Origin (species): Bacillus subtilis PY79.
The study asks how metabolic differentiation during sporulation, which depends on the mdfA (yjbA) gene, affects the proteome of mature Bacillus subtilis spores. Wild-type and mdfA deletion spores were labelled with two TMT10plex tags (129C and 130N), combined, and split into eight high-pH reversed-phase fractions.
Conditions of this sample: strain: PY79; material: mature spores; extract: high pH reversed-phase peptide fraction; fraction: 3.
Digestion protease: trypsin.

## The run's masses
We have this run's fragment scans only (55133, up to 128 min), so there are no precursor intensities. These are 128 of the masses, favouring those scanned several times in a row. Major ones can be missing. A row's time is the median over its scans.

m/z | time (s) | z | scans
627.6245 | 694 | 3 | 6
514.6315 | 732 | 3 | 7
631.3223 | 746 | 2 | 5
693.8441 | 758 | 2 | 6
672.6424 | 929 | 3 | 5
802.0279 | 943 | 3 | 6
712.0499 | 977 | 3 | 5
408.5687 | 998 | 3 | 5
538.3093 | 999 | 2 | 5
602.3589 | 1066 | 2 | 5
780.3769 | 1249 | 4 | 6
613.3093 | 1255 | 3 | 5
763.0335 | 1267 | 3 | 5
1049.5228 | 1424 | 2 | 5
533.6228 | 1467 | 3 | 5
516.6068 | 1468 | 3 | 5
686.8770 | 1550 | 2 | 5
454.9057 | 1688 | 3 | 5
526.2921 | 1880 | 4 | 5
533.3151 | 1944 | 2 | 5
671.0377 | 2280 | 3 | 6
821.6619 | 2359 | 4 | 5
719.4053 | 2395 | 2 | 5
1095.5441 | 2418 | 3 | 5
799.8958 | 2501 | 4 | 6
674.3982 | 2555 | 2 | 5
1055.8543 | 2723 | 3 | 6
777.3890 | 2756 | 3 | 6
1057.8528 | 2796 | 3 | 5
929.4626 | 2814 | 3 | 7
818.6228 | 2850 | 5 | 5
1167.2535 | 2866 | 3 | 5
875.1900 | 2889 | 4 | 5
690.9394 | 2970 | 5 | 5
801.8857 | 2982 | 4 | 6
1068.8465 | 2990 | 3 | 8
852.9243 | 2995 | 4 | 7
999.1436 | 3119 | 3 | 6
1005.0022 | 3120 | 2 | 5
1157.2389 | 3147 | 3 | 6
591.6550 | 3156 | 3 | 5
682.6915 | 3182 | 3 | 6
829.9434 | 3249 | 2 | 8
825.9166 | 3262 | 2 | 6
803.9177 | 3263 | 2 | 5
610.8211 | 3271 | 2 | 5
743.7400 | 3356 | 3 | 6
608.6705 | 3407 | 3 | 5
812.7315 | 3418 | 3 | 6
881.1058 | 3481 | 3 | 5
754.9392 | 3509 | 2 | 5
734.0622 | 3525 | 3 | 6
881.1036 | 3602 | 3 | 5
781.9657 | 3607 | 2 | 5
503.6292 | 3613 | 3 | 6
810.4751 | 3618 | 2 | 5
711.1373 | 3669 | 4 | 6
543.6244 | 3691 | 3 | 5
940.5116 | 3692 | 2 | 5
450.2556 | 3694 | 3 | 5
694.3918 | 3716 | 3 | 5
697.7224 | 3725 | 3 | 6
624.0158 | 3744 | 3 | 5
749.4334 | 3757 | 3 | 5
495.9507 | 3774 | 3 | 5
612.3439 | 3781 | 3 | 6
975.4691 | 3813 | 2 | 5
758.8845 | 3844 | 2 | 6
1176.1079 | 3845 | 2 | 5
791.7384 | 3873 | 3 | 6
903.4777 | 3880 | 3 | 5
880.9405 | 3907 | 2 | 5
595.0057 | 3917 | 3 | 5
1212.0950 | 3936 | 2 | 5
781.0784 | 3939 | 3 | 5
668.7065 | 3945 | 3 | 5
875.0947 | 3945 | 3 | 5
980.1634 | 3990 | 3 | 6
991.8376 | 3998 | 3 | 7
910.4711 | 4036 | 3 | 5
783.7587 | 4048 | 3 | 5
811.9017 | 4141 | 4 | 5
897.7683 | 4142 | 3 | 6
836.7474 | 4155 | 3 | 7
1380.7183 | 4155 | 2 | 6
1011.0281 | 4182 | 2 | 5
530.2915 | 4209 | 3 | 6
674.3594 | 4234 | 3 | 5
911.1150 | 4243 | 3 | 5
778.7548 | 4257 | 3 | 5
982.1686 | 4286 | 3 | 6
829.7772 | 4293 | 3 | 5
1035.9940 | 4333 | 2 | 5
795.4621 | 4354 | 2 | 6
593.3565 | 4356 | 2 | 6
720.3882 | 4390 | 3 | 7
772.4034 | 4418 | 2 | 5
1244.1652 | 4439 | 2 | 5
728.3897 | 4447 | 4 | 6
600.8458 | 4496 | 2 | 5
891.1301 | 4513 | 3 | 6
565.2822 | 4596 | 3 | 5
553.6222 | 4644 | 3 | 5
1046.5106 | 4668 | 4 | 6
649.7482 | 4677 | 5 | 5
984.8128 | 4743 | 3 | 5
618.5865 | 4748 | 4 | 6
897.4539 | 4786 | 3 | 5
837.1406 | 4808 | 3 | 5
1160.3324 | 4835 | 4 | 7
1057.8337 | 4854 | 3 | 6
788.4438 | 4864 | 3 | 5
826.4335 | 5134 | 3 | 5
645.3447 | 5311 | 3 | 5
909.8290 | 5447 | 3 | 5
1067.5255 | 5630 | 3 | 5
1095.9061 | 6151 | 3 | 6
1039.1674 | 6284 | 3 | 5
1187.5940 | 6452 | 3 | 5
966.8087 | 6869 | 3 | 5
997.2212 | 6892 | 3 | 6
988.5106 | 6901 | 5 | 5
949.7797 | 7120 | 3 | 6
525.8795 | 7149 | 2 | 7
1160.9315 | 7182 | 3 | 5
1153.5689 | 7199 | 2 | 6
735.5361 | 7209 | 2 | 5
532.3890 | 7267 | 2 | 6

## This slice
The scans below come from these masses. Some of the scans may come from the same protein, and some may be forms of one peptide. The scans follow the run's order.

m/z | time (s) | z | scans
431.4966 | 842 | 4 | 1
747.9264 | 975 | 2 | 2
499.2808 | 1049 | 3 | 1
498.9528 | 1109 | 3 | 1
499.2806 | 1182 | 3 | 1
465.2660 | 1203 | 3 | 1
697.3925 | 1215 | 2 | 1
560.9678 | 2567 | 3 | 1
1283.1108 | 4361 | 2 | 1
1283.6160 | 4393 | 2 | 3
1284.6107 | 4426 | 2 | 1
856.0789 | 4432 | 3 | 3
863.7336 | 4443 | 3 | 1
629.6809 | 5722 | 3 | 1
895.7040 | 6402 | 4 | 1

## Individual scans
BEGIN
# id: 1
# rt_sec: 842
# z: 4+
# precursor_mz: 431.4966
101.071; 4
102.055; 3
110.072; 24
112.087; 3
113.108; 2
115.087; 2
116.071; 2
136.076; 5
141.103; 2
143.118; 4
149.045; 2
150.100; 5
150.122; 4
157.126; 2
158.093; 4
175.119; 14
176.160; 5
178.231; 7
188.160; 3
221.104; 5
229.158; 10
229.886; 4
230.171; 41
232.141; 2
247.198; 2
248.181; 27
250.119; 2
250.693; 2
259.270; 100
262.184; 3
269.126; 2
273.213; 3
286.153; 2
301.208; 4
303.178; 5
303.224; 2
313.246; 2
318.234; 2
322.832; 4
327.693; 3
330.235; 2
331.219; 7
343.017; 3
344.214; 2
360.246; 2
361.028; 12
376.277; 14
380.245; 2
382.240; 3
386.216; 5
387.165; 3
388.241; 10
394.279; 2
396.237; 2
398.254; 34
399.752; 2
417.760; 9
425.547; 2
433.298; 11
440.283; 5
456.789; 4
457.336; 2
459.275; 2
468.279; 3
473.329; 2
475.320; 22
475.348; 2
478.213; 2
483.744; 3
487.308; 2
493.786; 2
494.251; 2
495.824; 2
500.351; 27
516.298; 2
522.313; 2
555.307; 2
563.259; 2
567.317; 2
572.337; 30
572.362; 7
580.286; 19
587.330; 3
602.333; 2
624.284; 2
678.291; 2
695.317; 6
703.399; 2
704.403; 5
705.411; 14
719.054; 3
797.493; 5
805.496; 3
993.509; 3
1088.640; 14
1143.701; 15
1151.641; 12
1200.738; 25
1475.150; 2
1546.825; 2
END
Identified fragments:
* 175.119 = y1
* 303.178 = y2
* 580.286 = y4
* 695.317 = y5
* 1151.641 = y7
* 301.208 = b1
* 229.158 = b2²⁺
* 572.337 = b3
* 1143.701 = b6
* 158.093 = y1-NH3
* 286.153 = y2-NH3
* 563.259 = y4-NH3
* 678.291 = y5-NH3
* 440.283 = b2-NH3
* 555.307 = b3-NH3
* 456.789 = b4-NH3²⁺
* 273.213 = a1
* 101.071 = Q immonium
* 112.087 = R-NH3 immonium
* 136.076 = Y immonium
* 230.171 = intact tag
Sequences that fit:
* [TMT6plex]-ARN[Deamidated]K[TMT6plex]VN[Deamidated]NYQR 99%
From: Vegetative catalase (katA, P26901)

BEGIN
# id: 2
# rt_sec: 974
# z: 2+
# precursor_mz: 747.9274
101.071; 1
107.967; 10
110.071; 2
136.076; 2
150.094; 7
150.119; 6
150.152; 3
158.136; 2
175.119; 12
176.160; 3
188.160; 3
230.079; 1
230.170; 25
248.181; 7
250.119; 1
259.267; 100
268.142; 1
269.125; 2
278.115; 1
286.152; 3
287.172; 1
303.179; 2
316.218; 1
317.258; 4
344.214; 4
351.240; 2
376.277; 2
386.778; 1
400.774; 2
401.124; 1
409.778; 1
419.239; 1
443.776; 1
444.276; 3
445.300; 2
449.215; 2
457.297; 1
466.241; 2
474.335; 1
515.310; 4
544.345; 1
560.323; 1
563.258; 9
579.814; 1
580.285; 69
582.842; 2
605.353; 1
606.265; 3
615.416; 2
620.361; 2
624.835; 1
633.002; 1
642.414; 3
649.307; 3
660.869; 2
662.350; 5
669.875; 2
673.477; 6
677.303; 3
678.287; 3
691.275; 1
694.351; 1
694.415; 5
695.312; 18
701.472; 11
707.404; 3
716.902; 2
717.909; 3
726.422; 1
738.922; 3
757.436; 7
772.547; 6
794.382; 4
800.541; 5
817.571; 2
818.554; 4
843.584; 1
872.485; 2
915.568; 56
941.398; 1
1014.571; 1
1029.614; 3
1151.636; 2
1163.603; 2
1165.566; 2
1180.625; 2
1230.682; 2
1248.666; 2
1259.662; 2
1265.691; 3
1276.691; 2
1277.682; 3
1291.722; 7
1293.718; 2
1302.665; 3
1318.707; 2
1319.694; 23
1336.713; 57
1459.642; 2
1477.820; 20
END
Compared with scan 1, this peptide measures about 228.12 Da lighter. Shared peaks include that scan's y1, y2, y4, y5 and y7. Moved by the same mass: scan 1's b3 to 344.214 (b1 here), b6 to 915.568 (b4 here).
Identified fragments:
* 175.119 = y1
* 303.179 = y2
* 466.241 = y3
* 580.285 = y4
* 695.312 = y5
* 794.382 = y6
* 1151.636 = y7
* 344.214 = b1
* 701.472 = b2
* 800.541 = b3
* 915.568 = b4
* 1029.614 = b5
* 515.310 = b5²⁺
* 660.869 = b7²⁺
* 286.152 = y2-NH3
* 449.215 = y3-NH3
* 563.258 = y4-NH3
* 678.287 = y5-NH3
* 316.218 = a1
* 673.477 = a2
* 772.547 = a3
* 738.922 = precursor-H2O²⁺
* 101.071 = Q immonium
* 136.076 = Y immonium
* 230.170 = intact tag
Sequences that fit:
* [TMT6plex]-NK[TMT6plex]VN[Deamidated]NYQR 99%
From: Vegetative catalase (katA, P26901)

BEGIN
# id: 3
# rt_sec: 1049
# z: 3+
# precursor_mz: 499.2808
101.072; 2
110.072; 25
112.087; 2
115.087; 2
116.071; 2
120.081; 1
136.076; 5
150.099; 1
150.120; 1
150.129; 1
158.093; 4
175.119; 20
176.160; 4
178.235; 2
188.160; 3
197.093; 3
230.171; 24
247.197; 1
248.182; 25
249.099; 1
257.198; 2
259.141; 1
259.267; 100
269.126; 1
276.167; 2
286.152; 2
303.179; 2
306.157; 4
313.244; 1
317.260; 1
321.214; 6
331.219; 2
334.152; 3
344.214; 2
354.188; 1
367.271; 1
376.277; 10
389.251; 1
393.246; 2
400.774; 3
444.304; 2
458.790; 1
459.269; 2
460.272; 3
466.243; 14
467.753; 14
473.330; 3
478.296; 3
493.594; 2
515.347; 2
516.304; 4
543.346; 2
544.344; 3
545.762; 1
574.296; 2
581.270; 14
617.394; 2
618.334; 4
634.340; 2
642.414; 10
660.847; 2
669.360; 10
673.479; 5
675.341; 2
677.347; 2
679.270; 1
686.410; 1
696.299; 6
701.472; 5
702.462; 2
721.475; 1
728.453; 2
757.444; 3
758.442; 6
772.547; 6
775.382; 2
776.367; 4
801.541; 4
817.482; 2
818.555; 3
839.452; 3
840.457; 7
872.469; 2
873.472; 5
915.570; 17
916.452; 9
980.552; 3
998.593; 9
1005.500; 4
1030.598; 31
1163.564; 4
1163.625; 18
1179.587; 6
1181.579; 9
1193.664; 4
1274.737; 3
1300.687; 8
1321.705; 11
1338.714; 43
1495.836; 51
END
Compared with scan 2, the neutral mass is about 0.98 Da heavier. Shared peaks include that scan's b1, b2, b4, y1, y2 and y3. Moved by the same mass: that scan's b5 to 1030.598, y4 to 581.270, y5 to 696.299.
Identified fragments:
* 175.119 = y1
* 303.179 = y2
* 466.243 = y3
* 581.270 = y4
* 696.299 = y5
* 344.214 = b1
* 701.472 = b2
* 400.774 = b3²⁺
* 915.570 = b4
* 1030.598 = b5
* 1193.664 = b6
* 158.093 = y1-NH3
* 286.152 = y2-NH3
* 679.270 = y5-NH3
* 673.479 = a2
* 772.547 = a3
* 1495.836 = precursor
* 101.072 = Q immonium
* 112.087 = R-NH3 immonium
* 136.076 = Y immonium
* 230.171 = intact tag
Sequences that fit:
* [TMT6plex]-NK[TMT6plex]VN[Deamidated]N[Deamidated]YQR 99%
From: Vegetative catalase (katA, P26901)

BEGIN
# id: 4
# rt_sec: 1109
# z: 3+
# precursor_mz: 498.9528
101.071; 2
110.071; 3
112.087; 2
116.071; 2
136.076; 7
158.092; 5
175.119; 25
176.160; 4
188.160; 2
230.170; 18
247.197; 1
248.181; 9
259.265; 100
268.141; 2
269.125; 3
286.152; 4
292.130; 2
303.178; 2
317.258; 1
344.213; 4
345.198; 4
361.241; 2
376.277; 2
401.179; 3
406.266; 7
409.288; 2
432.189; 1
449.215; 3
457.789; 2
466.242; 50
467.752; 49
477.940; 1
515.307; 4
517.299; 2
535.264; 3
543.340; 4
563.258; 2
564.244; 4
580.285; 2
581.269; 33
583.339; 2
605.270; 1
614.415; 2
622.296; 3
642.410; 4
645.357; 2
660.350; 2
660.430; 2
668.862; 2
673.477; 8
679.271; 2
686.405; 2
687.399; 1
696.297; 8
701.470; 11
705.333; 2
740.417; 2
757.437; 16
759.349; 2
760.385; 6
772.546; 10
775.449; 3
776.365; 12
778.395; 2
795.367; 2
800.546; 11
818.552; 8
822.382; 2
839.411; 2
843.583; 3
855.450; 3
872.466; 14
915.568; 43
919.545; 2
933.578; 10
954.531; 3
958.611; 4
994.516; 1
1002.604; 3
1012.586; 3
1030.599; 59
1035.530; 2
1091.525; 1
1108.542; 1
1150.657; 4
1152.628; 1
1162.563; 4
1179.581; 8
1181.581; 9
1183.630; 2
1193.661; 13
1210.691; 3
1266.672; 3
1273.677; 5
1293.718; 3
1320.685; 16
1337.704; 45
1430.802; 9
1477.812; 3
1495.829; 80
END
The same neutral mass as scan 2, in a different charge state, but 2 min later. A modification may sit on another residue here, which would move the fragments between the two sites. Recurring here: scan 2's b1, b2, b3, b5²⁺, y1, y2 and y3.
Identified fragments:
* 175.119 = y1
* 303.178 = y2
* 466.242 = y3
* 581.269 = y4
* 344.213 = b1
* 701.470 = b2
* 800.546 = b3
* 457.789 = b4²⁺
* 515.307 = b5²⁺
* 158.092 = y1-NH3
* 286.152 = y2-NH3
* 449.215 = y3-NH3
* 563.258 = y4-H2O
* 564.244 = y4-NH3
* 1012.586 = b5-NH3
* 673.477 = a2
* 772.546 = a3
* 686.405 = internal-K[TMT6plex]VNN[Deamidated]
* 101.071 = Q immonium
* 112.087 = R-NH3 immonium
* 136.076 = Y immonium
* 230.170 = intact tag
Sequences that fit:
* [TMT6plex]-NK[TMT6plex]VNN[Deamidated]YQR 95%
From: Vegetative catalase (katA, P26901)

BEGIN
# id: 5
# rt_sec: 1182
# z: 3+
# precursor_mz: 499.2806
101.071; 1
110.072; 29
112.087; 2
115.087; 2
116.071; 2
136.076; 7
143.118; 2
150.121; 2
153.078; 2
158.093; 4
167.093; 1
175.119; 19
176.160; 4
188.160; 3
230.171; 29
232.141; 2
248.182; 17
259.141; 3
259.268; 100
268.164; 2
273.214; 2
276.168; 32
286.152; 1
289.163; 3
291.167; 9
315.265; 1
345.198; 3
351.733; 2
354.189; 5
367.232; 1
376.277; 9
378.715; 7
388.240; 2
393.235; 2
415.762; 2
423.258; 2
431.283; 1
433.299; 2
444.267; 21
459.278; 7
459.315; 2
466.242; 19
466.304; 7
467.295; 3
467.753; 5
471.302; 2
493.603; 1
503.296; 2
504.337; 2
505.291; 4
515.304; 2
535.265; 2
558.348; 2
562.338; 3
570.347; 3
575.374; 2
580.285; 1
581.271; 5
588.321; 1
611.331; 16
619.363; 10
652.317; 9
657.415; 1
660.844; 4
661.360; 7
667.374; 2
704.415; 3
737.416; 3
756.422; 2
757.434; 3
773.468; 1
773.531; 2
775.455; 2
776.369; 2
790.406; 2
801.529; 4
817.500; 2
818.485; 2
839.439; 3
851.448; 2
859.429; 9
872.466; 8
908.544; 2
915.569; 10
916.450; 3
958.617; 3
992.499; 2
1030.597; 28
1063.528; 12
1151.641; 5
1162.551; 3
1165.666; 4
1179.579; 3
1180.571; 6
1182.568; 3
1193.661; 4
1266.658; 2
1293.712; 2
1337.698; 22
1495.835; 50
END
The same precursor as scan 3, but 2 min later. A modification may sit on another residue here, which would move the fragments between the two sites. The peaks in common include scan 3's b4, b5, b6, y1, y3 and y4.
Identified fragments:
* 175.119 = y1
* 466.242 = y3
* 581.271 = y4
* 1151.641 = y7
* 345.198 = b1
* 351.733 = b2²⁺
* 801.529 = b3
* 915.569 = b4
* 1030.597 = b5
* 1193.661 = b6
* 661.360 = b7²⁺
* 158.093 = y1-NH3
* 286.152 = y2-NH3
* 773.531 = a3
* 1165.666 = a6
* 493.603 = precursor-NH3³⁺
* 1495.835 = precursor
* 101.071 = Q immonium
* 112.087 = R-NH3 immonium
* 136.076 = Y immonium
* 230.171 = intact tag
Sequences that fit:
* [TMT6plex]-N[Deamidated]K[TMT6plex]VNN[Deamidated]YQR 98%
From: Vegetative catalase (katA, P26901)

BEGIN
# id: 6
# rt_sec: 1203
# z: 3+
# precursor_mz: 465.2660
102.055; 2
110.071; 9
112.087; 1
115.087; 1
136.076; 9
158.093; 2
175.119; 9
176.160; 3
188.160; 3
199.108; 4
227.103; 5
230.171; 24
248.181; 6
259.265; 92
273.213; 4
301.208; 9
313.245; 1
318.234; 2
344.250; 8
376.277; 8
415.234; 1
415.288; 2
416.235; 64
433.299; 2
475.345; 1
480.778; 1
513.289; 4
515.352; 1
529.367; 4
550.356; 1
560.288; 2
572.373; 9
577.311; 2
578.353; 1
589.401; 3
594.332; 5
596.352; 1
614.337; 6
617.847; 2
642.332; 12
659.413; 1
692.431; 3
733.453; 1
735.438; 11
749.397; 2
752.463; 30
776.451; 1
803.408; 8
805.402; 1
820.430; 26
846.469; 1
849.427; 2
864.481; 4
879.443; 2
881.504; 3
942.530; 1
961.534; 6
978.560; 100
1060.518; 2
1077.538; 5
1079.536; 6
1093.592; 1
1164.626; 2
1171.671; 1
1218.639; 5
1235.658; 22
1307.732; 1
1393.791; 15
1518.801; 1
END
Identified fragments:
* 175.119 = y1
* 589.401 = y3
* 752.463 = y4
* 881.504 = y5
* 978.560 = y6
* 1093.592 = y7
* 301.208 = b1
* 416.235 = b2
* 513.289 = b3
* 642.332 = b4
* 805.402 = b5
* 158.093 = y1-NH3
* 515.352 = y2-NH3
* 572.373 = y3-NH3
* 735.438 = y4-NH3
* 864.481 = y5-NH3
* 961.534 = y6-NH3
* 480.778 = y6-H2O²⁺
* 273.213 = a1
* 614.337 = a4
* 1393.791 = precursor
* 199.108 = internal-PE-CO
* 227.103 = internal-PE
* 415.288 = internal-GK[TMT6plex]
* 578.353 = internal-YGK[TMT6plex]
* 102.055 = E immonium
* 112.087 = R-NH3 immonium
* 136.076 = Y immonium
* 230.171 = intact tag
Sequences that fit:
* [TMT6plex]-ADPEYGK[TMT6plex]R 99%
From: Vegetative catalase (katA, P26901)

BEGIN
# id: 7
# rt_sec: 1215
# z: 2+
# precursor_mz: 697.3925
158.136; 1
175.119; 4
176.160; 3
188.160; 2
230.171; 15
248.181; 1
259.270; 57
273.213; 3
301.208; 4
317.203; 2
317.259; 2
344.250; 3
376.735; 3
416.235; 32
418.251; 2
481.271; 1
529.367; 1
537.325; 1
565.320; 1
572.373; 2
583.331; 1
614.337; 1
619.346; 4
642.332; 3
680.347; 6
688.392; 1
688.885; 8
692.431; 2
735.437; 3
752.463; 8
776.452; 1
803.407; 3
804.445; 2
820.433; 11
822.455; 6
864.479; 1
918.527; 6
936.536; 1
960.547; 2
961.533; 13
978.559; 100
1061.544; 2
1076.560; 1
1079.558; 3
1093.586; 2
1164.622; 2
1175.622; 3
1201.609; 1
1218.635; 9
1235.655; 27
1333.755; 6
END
Same neutral mass as scan 6, in a different charge state and at about the same time. Recurring here: scan 6's b1, b2, b4, y1, y4, y6 and y7.
Identified fragments:
* 175.119 = y1
* 752.463 = y4
* 376.735 = y4²⁺
* 978.559 = y6
* 1093.586 = y7
* 301.208 = b1
* 416.235 = b2
* 642.332 = b4
* 572.373 = y3-NH3
* 735.437 = y4-NH3
* 864.479 = y5-NH3
* 960.547 = y6-H2O
* 961.533 = y6-NH3
* 481.271 = y6-NH3²⁺
* 1076.560 = y7-NH3
* 273.213 = a1
* 614.337 = a4
* 688.392 = precursor-H2O²⁺
* 688.885 = precursor-NH3²⁺
* 804.445 = internal-PEYGK[TMT6plex]
* 230.171 = intact tag
Sequences that fit:
* [TMT6plex]-ADPEYGK[TMT6plex]R 98%
From: Vegetative catalase (katA, P26901)

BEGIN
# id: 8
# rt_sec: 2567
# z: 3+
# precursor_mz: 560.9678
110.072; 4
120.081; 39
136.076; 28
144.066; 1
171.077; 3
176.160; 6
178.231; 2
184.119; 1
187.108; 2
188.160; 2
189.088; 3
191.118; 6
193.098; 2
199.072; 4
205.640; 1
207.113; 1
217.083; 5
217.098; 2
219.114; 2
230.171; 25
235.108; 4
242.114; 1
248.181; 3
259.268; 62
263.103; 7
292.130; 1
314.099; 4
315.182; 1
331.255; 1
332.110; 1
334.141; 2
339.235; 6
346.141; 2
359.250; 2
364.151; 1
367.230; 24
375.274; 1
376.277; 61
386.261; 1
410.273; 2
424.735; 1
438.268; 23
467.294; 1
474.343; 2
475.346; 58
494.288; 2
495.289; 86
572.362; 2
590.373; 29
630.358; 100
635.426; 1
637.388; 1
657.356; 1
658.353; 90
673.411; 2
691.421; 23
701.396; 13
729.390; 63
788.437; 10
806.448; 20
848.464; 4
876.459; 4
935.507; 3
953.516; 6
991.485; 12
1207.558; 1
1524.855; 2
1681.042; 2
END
Identified fragments:
* 376.277 = y1
* 788.437 = y4
* 935.507 = y5
* 367.230 = b1
* 184.119 = b1²⁺
* 438.268 = b2
* 495.289 = b3
* 359.250 = y1-NH3
* 339.235 = a1
* 410.273 = a2
* 467.294 = a3
* 110.072 = H immonium
* 120.081 = F immonium
* 230.171 = intact tag
Sequences that fit:
* [TMT6plex]-HAGNHFQM[Oxidation]HK[TMT6plex] 30%
* something else 70%
From: ImmA/IrrE family metallo-endopeptidase (xkdA, A0AAQ3IIY4), if the peptide is right
Further peaks fit a co-eluting peptide: [TMT6plex]-HAGYAFDTDVK[TMT6plex] [z=3] - y2 475.346, y3 590.373, b4 658.353, y4 691.421, b5 729.390, y5 806.448, b6 876.459, y6 953.516, b7 991.485, b9 1207.558

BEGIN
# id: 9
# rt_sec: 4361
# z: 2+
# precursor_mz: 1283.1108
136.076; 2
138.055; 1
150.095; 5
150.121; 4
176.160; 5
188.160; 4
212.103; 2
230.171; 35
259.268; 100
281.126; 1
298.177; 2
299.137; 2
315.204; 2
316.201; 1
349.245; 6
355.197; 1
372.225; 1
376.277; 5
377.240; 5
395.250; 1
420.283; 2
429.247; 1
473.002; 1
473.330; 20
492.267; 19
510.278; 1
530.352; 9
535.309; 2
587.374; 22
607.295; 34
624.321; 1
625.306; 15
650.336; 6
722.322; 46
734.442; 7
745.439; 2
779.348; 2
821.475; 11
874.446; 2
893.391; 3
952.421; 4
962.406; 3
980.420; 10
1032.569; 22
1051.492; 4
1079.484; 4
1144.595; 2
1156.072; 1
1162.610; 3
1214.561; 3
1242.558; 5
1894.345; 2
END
Identified fragments:
* 376.277 = y1
* 473.330 = y2
* 530.352 = y3
* 587.374 = y4
* 734.442 = y5
* 821.475 = y6
* 1032.569 = y8
* 377.240 = b1
* 492.267 = b2
* 607.295 = b3
* 1144.595 = y9-NH3
* 962.406 = b8-NH3
* 349.245 = a1
* 212.103 = internal-GGP
* 281.126 = internal-PNS-H2O
* 299.137 = internal-PNS
* 136.076 = Y immonium
* 230.171 = intact tag
Sequences that fit:
* [TMT6plex]-FDDNGGGSVYYEPNSFGGPK[TMT6plex] 90%
From: Vegetative catalase (katA, P26901)

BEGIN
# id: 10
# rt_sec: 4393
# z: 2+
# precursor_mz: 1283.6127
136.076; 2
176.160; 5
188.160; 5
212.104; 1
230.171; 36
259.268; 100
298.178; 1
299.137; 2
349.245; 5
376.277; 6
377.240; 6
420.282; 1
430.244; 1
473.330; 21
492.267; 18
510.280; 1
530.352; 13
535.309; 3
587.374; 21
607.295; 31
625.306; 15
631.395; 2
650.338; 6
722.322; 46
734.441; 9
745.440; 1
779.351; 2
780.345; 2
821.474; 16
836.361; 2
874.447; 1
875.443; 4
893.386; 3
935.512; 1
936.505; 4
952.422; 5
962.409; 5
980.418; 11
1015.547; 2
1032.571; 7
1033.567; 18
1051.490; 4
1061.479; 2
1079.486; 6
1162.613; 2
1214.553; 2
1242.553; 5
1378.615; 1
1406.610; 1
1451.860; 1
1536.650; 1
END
Relative to scan 9, this peptide measures about 1.00 Da heavier. Shared peaks include scan 9's b3, y1, y2, y3, y4, y5, y6 and y8.
Identified fragments:
* 376.277 = y1
* 473.330 = y2
* 530.352 = y3
* 587.374 = y4
* 734.441 = y5
* 821.474 = y6
* 935.512 = y7
* 1032.571 = y8
* 377.240 = b1
* 492.267 = b2
* 607.295 = b3
* 722.322 = b4
* 836.361 = b6
* 893.386 = b7
* 980.418 = b8
* 1079.486 = b9
* 1242.553 = b10
* 1015.547 = y8-NH3
* 962.409 = b8-H2O
* 1061.479 = b9-H2O
* 349.245 = a1
* 952.422 = a8
* 1051.490 = a9
* 1214.553 = a10
* 212.104 = internal-PN
* 299.137 = internal-PNS
* 136.076 = Y immonium
* 230.171 = intact tag
Sequences that fit:
* [TMT6plex]-FDDN[Deamidated]GGGSVYYEPNSFGGPK[TMT6plex] 99%
From: Vegetative catalase (katA, P26901)

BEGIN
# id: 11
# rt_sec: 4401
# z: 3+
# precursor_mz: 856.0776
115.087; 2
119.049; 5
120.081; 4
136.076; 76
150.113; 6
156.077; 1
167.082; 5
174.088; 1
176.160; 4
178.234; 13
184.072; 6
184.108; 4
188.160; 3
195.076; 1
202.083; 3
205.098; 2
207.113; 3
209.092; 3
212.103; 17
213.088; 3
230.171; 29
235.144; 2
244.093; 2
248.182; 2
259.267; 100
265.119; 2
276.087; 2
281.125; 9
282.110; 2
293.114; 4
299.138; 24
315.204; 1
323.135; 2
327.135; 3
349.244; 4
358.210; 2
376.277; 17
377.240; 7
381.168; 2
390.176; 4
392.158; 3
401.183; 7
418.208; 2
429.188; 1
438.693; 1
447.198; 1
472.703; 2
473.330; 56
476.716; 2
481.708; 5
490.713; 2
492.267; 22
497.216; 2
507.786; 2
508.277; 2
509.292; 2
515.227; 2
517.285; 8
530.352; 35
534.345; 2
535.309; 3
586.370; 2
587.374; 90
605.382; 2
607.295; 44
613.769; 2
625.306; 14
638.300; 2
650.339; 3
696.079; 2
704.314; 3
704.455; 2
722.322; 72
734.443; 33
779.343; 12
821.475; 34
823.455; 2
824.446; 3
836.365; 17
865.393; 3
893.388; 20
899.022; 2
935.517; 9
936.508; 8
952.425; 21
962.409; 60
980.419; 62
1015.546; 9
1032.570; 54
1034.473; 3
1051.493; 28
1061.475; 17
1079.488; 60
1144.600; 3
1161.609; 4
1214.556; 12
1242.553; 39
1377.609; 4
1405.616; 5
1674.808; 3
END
The same neutral mass as scan 10, in a different charge state and at about the same time. Recurring here: that scan's y1, y2, y3, y4, y5, y6, y7 and y8.
Identified fragments:
* 376.277 = y1
* 473.330 = y2
* 530.352 = y3
* 587.374 = y4
* 734.443 = y5
* 821.475 = y6
* 935.517 = y7
* 1032.570 = y8
* 1161.609 = y9
* 377.240 = b1
* 492.267 = b2
* 607.295 = b3
* 722.322 = b4
* 779.343 = b5
* 836.365 = b6
* 893.388 = b7
* 980.419 = b8
* 1079.488 = b9
* 1242.553 = b10
* 1405.616 = b11
* 1015.546 = y8-NH3
* 507.786 = y8-H2O²⁺
* 508.277 = y8-NH3²⁺
* 704.314 = b4-H2O
* 962.409 = b8-H2O
* 1061.475 = b9-H2O
* 349.244 = a1
* 865.393 = a7
* 952.425 = a8
* 1051.493 = a9
* 1214.556 = a10
* 174.088 = internal-NS-CO
* 184.072 = internal-NS-H2O
* 184.108 = internal-PN-CO
* 202.083 = internal-NS
* 205.098 = internal-FG
* 212.103 = internal-PN
* 265.119 = internal-YE-CO
* 281.125 = internal-PNS-H2O
* 293.114 = internal-YE
* 299.138 = internal-PNS
* 327.135 = internal-YY
* 120.081 = F immonium
* 136.076 = Y immonium
* 230.171 = intact tag
Sequences that fit:
* [TMT6plex]-FDDN[Deamidated]GGGSVYYEPNSFGGPK[TMT6plex] 99%
From: Vegetative catalase (katA, P26901)

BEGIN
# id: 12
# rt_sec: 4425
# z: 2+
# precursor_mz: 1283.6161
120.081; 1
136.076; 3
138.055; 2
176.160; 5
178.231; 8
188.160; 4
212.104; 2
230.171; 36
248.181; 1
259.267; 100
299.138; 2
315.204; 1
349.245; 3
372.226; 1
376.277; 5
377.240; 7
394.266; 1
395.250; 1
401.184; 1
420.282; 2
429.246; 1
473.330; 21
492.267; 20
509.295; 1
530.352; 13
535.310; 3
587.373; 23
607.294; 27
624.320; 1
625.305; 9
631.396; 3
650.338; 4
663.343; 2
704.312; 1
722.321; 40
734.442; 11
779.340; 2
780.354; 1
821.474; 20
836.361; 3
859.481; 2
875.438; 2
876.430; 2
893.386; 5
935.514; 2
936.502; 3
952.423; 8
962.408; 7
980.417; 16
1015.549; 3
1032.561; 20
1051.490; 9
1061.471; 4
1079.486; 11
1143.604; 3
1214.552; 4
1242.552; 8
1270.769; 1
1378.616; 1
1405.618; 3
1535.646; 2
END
The same neutral mass as scan 11, in a different charge state and at about the same time. The peaks in common include that scan's y1, y2, y3, y4, y5, y6, y7 and y8.
Identified fragments:
* 376.277 = y1
* 473.330 = y2
* 530.352 = y3
* 587.373 = y4
* 734.442 = y5
* 821.474 = y6
* 935.514 = y7
* 1032.561 = y8
* 377.240 = b1
* 492.267 = b2
* 607.294 = b3
* 722.321 = b4
* 779.340 = b5
* 836.361 = b6
* 893.386 = b7
* 980.417 = b8
* 1079.486 = b9
* 1242.552 = b10
* 1405.618 = b11
* 1015.549 = y8-NH3
* 1143.604 = y9-H2O
* 704.312 = b4-H2O
* 962.408 = b8-H2O
* 1061.471 = b9-H2O
* 349.245 = a1
* 952.423 = a8
* 1051.490 = a9
* 1214.552 = a10
* 212.104 = internal-PN
* 299.138 = internal-PNS
* 120.081 = F immonium
* 136.076 = Y immonium
* 230.171 = intact tag
Sequences that fit:
* [TMT6plex]-FDDN[Deamidated]GGGSVYYEPNSFGGPK[TMT6plex] 99%
From: Vegetative catalase (katA, P26901)

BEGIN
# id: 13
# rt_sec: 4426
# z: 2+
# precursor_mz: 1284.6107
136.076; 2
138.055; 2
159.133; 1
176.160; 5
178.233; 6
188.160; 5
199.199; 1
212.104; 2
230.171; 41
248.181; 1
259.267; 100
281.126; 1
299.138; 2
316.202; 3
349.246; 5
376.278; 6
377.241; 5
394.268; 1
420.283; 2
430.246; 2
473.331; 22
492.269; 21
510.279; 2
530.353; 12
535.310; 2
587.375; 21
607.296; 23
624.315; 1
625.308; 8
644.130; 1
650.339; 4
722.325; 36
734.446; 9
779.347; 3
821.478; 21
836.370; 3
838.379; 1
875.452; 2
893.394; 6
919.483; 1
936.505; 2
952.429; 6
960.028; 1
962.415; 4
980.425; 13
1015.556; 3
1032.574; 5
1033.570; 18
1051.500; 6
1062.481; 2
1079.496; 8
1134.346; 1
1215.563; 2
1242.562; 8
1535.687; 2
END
Identified fragments:
* 376.278 = y1
* 473.331 = y2
* 530.353 = y3
* 587.375 = y4
* 734.446 = y5
* 821.478 = y6
* 1032.574 = y8
* 377.241 = b1
* 492.269 = b2
* 607.296 = b3
* 722.325 = b4
* 779.347 = b5
* 836.370 = b6
* 893.394 = b7
* 980.425 = b8
* 1079.496 = b9
* 1242.562 = b10
* 1015.556 = y8-NH3
* 962.415 = b8-H2O
* 349.246 = a1
* 952.429 = a8
* 1051.500 = a9
* 212.104 = internal-PN
* 281.126 = internal-PNS-H2O
* 299.138 = internal-PNS
* 136.076 = Y immonium
* 230.171 = intact tag
* 1033.570 = y8 13C
Sequences that fit:
* [TMT6plex]-FDDN[Deamidated]GGGSVYYEPNSFGGPK[TMT6plex] via the M+2 peak 90%
From: Vegetative catalase (katA, P26901)

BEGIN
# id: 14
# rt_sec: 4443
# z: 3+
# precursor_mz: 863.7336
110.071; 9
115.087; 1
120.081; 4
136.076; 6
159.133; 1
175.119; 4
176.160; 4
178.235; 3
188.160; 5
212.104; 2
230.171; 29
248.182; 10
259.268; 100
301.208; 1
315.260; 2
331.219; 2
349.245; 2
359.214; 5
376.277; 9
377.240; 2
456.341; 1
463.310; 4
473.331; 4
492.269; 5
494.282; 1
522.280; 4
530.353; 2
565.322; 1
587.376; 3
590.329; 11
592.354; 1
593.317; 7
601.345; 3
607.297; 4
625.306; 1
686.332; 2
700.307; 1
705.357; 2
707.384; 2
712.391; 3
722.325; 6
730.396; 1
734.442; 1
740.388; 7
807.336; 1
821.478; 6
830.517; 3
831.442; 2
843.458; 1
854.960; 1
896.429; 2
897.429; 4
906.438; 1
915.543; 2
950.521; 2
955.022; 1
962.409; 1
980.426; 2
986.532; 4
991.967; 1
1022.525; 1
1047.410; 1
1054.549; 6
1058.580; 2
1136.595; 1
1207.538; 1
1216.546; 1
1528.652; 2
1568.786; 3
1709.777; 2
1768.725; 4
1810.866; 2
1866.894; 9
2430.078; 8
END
Against scan 9, the neutral mass is about 23.97 Da heavier. Recurring here: scan 9's b2, b3, y1, y2, y3, y4, y5 and y6.
Identified fragments:
* 376.277 = y1
* 473.331 = y2
* 530.353 = y3
* 587.376 = y4
* 734.442 = y5
* 821.478 = y6
* 906.438 = y15²⁺
* 991.967 = y17²⁺
* 377.240 = b1
* 492.269 = b2
* 607.297 = b3
* 1768.725 = b14
* 359.214 = y5-NH3²⁺
* 897.429 = y15-H2O²⁺
* 962.409 = b8-NH3
* 349.245 = a1
* 120.081 = F immonium
* 136.076 = Y immonium
* 230.171 = intact tag
Sequences that fit:
* [TMT6plex]-FDDNGGGSVYYEPNSFGGPK[TMT6plex], carrying an aluminium ion in place of three protons (+23.958 Da) at an undetermined site 90%
From: Vegetative catalase (katA, P26901)

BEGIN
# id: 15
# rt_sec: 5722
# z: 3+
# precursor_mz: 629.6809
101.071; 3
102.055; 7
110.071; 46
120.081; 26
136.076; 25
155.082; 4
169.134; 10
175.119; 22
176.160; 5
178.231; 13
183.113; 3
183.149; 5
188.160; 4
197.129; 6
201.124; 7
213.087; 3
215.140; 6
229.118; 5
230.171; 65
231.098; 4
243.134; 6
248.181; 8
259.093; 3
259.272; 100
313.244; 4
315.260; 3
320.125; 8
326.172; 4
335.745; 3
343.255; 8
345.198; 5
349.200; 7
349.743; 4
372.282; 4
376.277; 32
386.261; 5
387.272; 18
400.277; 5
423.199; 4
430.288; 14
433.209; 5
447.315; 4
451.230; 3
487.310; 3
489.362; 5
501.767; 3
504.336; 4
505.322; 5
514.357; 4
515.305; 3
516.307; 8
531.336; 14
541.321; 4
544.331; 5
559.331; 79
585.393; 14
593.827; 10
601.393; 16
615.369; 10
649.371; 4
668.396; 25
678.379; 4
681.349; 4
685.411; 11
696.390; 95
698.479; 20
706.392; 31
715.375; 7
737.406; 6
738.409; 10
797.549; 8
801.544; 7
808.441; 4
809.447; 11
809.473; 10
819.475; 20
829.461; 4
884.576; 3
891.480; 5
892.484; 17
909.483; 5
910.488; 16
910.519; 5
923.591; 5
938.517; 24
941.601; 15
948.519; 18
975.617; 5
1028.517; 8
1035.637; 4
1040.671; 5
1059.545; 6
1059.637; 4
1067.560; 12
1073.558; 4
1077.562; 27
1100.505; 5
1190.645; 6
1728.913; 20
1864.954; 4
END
Identified fragments:
* 175.119 = y1
* 387.272 = y3
* 649.371 = y5
* 706.392 = y6
* 819.475 = y7
* 948.519 = y8
* 1077.562 = y9
* 1190.645 = y10
* 343.255 = b1
* 430.288 = b2
* 559.331 = b3
* 696.390 = b4
* 809.473 = b5
* 938.517 = b6
* 1067.560 = b7
* 1059.545 = y9-H2O
* 541.321 = b3-H2O
* 678.379 = b4-H2O
* 315.260 = a1
* 531.336 = a3
* 668.396 = a4
* 910.519 = a6
* 201.124 = internal-DL-CO
* 215.140 = internal-LE-CO
* 229.118 = internal-DL
* 231.098 = internal-EE-CO
* 243.134 = internal-LE
* 259.093 = internal-EE
* 320.125 = internal-GFD
* 433.209 = internal-LGFD
* 102.055 = E immonium
* 110.071 = H immonium
* 120.081 = F immonium
* 230.171 = intact tag
Sequences that fit:
* [TMT6plex]-LSEHLEELGFDLVR via the M+1 peak 99%
From: tRNA uridine 5-carboxymethylaminomethyl modification enzyme MnmG (mnmG, P25812)

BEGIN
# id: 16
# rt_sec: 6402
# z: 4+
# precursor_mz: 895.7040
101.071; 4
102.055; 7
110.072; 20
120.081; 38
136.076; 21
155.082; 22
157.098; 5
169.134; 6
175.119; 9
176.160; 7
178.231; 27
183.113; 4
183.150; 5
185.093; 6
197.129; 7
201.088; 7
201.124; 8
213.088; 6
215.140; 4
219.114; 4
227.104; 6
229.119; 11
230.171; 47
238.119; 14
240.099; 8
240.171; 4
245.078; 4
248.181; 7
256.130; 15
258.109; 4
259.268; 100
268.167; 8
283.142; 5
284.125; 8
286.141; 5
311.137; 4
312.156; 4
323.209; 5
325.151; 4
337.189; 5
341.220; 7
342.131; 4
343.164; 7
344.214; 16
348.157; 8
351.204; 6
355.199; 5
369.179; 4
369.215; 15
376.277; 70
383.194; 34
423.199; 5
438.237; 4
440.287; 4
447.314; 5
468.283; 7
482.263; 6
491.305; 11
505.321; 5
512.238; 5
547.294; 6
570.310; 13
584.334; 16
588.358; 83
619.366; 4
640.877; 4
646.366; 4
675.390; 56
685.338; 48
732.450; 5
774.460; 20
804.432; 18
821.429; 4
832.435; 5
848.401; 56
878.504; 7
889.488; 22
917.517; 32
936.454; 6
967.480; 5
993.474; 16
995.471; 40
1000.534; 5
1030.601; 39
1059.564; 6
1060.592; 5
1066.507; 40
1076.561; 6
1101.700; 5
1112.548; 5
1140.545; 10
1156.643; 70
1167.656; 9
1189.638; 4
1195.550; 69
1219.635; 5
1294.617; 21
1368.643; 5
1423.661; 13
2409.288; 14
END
Identified fragments:
* 376.277 = y1
* 491.305 = y2
* 588.358 = y3
* 675.390 = y4
* 774.460 = y5
* 889.488 = y6
* 1156.643 = y9
* 344.214 = b1
* 570.310 = b3
* 238.119 = internal-PGT-H2O
* 256.130 = internal-PGT
* 268.167 = internal-PGI
* 286.141 = internal-GID
* 343.164 = internal-SPGT
* 348.157 = internal-FAE
* 369.215 = internal-PGTL
* 383.194 = internal-PGID
* 468.283 = internal-PGTLV
* 482.263 = internal-PGIDV
* 101.071 = Q immonium
* 102.055 = E immonium
* 120.081 = F immonium
* 136.076 = Y immonium
* 230.171 = intact tag
Sequences that fit:
* [TMT6plex]-NPENYFAEVEQATFSPGTLVPGIDVSPDK[TMT6plex] 90%
From: Vegetative catalase (katA, P26901)

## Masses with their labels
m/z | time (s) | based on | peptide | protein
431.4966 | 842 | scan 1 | [TMT6plex]-ARN[Deamidated]K[TMT6plex]VN[Deamidated]NYQR | katA
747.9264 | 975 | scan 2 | [TMT6plex]-NK[TMT6plex]VN[Deamidated]NYQR | katA
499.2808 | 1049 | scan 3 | [TMT6plex]-NK[TMT6plex]VN[Deamidated]N[Deamidated]YQR | katA
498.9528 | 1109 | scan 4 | [TMT6plex]-NK[TMT6plex]VNN[Deamidated]YQR | katA
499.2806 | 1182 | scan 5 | [TMT6plex]-N[Deamidated]K[TMT6plex]VNN[Deamidated]YQR | katA
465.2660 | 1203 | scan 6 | [TMT6plex]-ADPEYGK[TMT6plex]R | katA
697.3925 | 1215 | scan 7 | [TMT6plex]-ADPEYGK[TMT6plex]R | katA
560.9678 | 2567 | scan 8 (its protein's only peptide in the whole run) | [TMT6plex]-HAGNHFQM[Oxidation]HK[TMT6plex] (only a guess) | xkdA, if the peptide is right (rests on one peptide)
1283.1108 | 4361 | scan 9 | [TMT6plex]-FDDNGGGSVYYEPNSFGGPK[TMT6plex] | katA
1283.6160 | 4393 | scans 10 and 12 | [TMT6plex]-FDDN[Deamidated]GGGSVYYEPNSFGGPK[TMT6plex] | katA
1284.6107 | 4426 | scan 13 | [TMT6plex]-FDDN[Deamidated]GGGSVYYEPNSFGGPK[TMT6plex] via the M+2 peak | katA
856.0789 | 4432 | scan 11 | [TMT6plex]-FDDN[Deamidated]GGGSVYYEPNSFGGPK[TMT6plex] | katA
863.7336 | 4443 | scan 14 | [TMT6plex]-FDDNGGGSVYYEPNSFGGPK[TMT6plex] and an aluminium ion in place of three protons (+23.958 Da), position not fixed by the fragments | katA
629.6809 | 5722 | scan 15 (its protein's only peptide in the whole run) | [TMT6plex]-LSEHLEELGFDLVR via the M+1 peak | mnmG (rests on one peptide)
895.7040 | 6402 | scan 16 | [TMT6plex]-NPENYFAEVEQATFSPGTLVPGIDVSPDK[TMT6plex] | katA

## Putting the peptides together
- Scans 1, 2, 3, 4, 5, 6, 7, 9, 10, 11, 12, 13, 14 and 16: 5 peptides of Vegetative catalase (katA, P26901). These scans cover residues 300-328, 357-366, 372-391 and 463-470 of its 483 residues.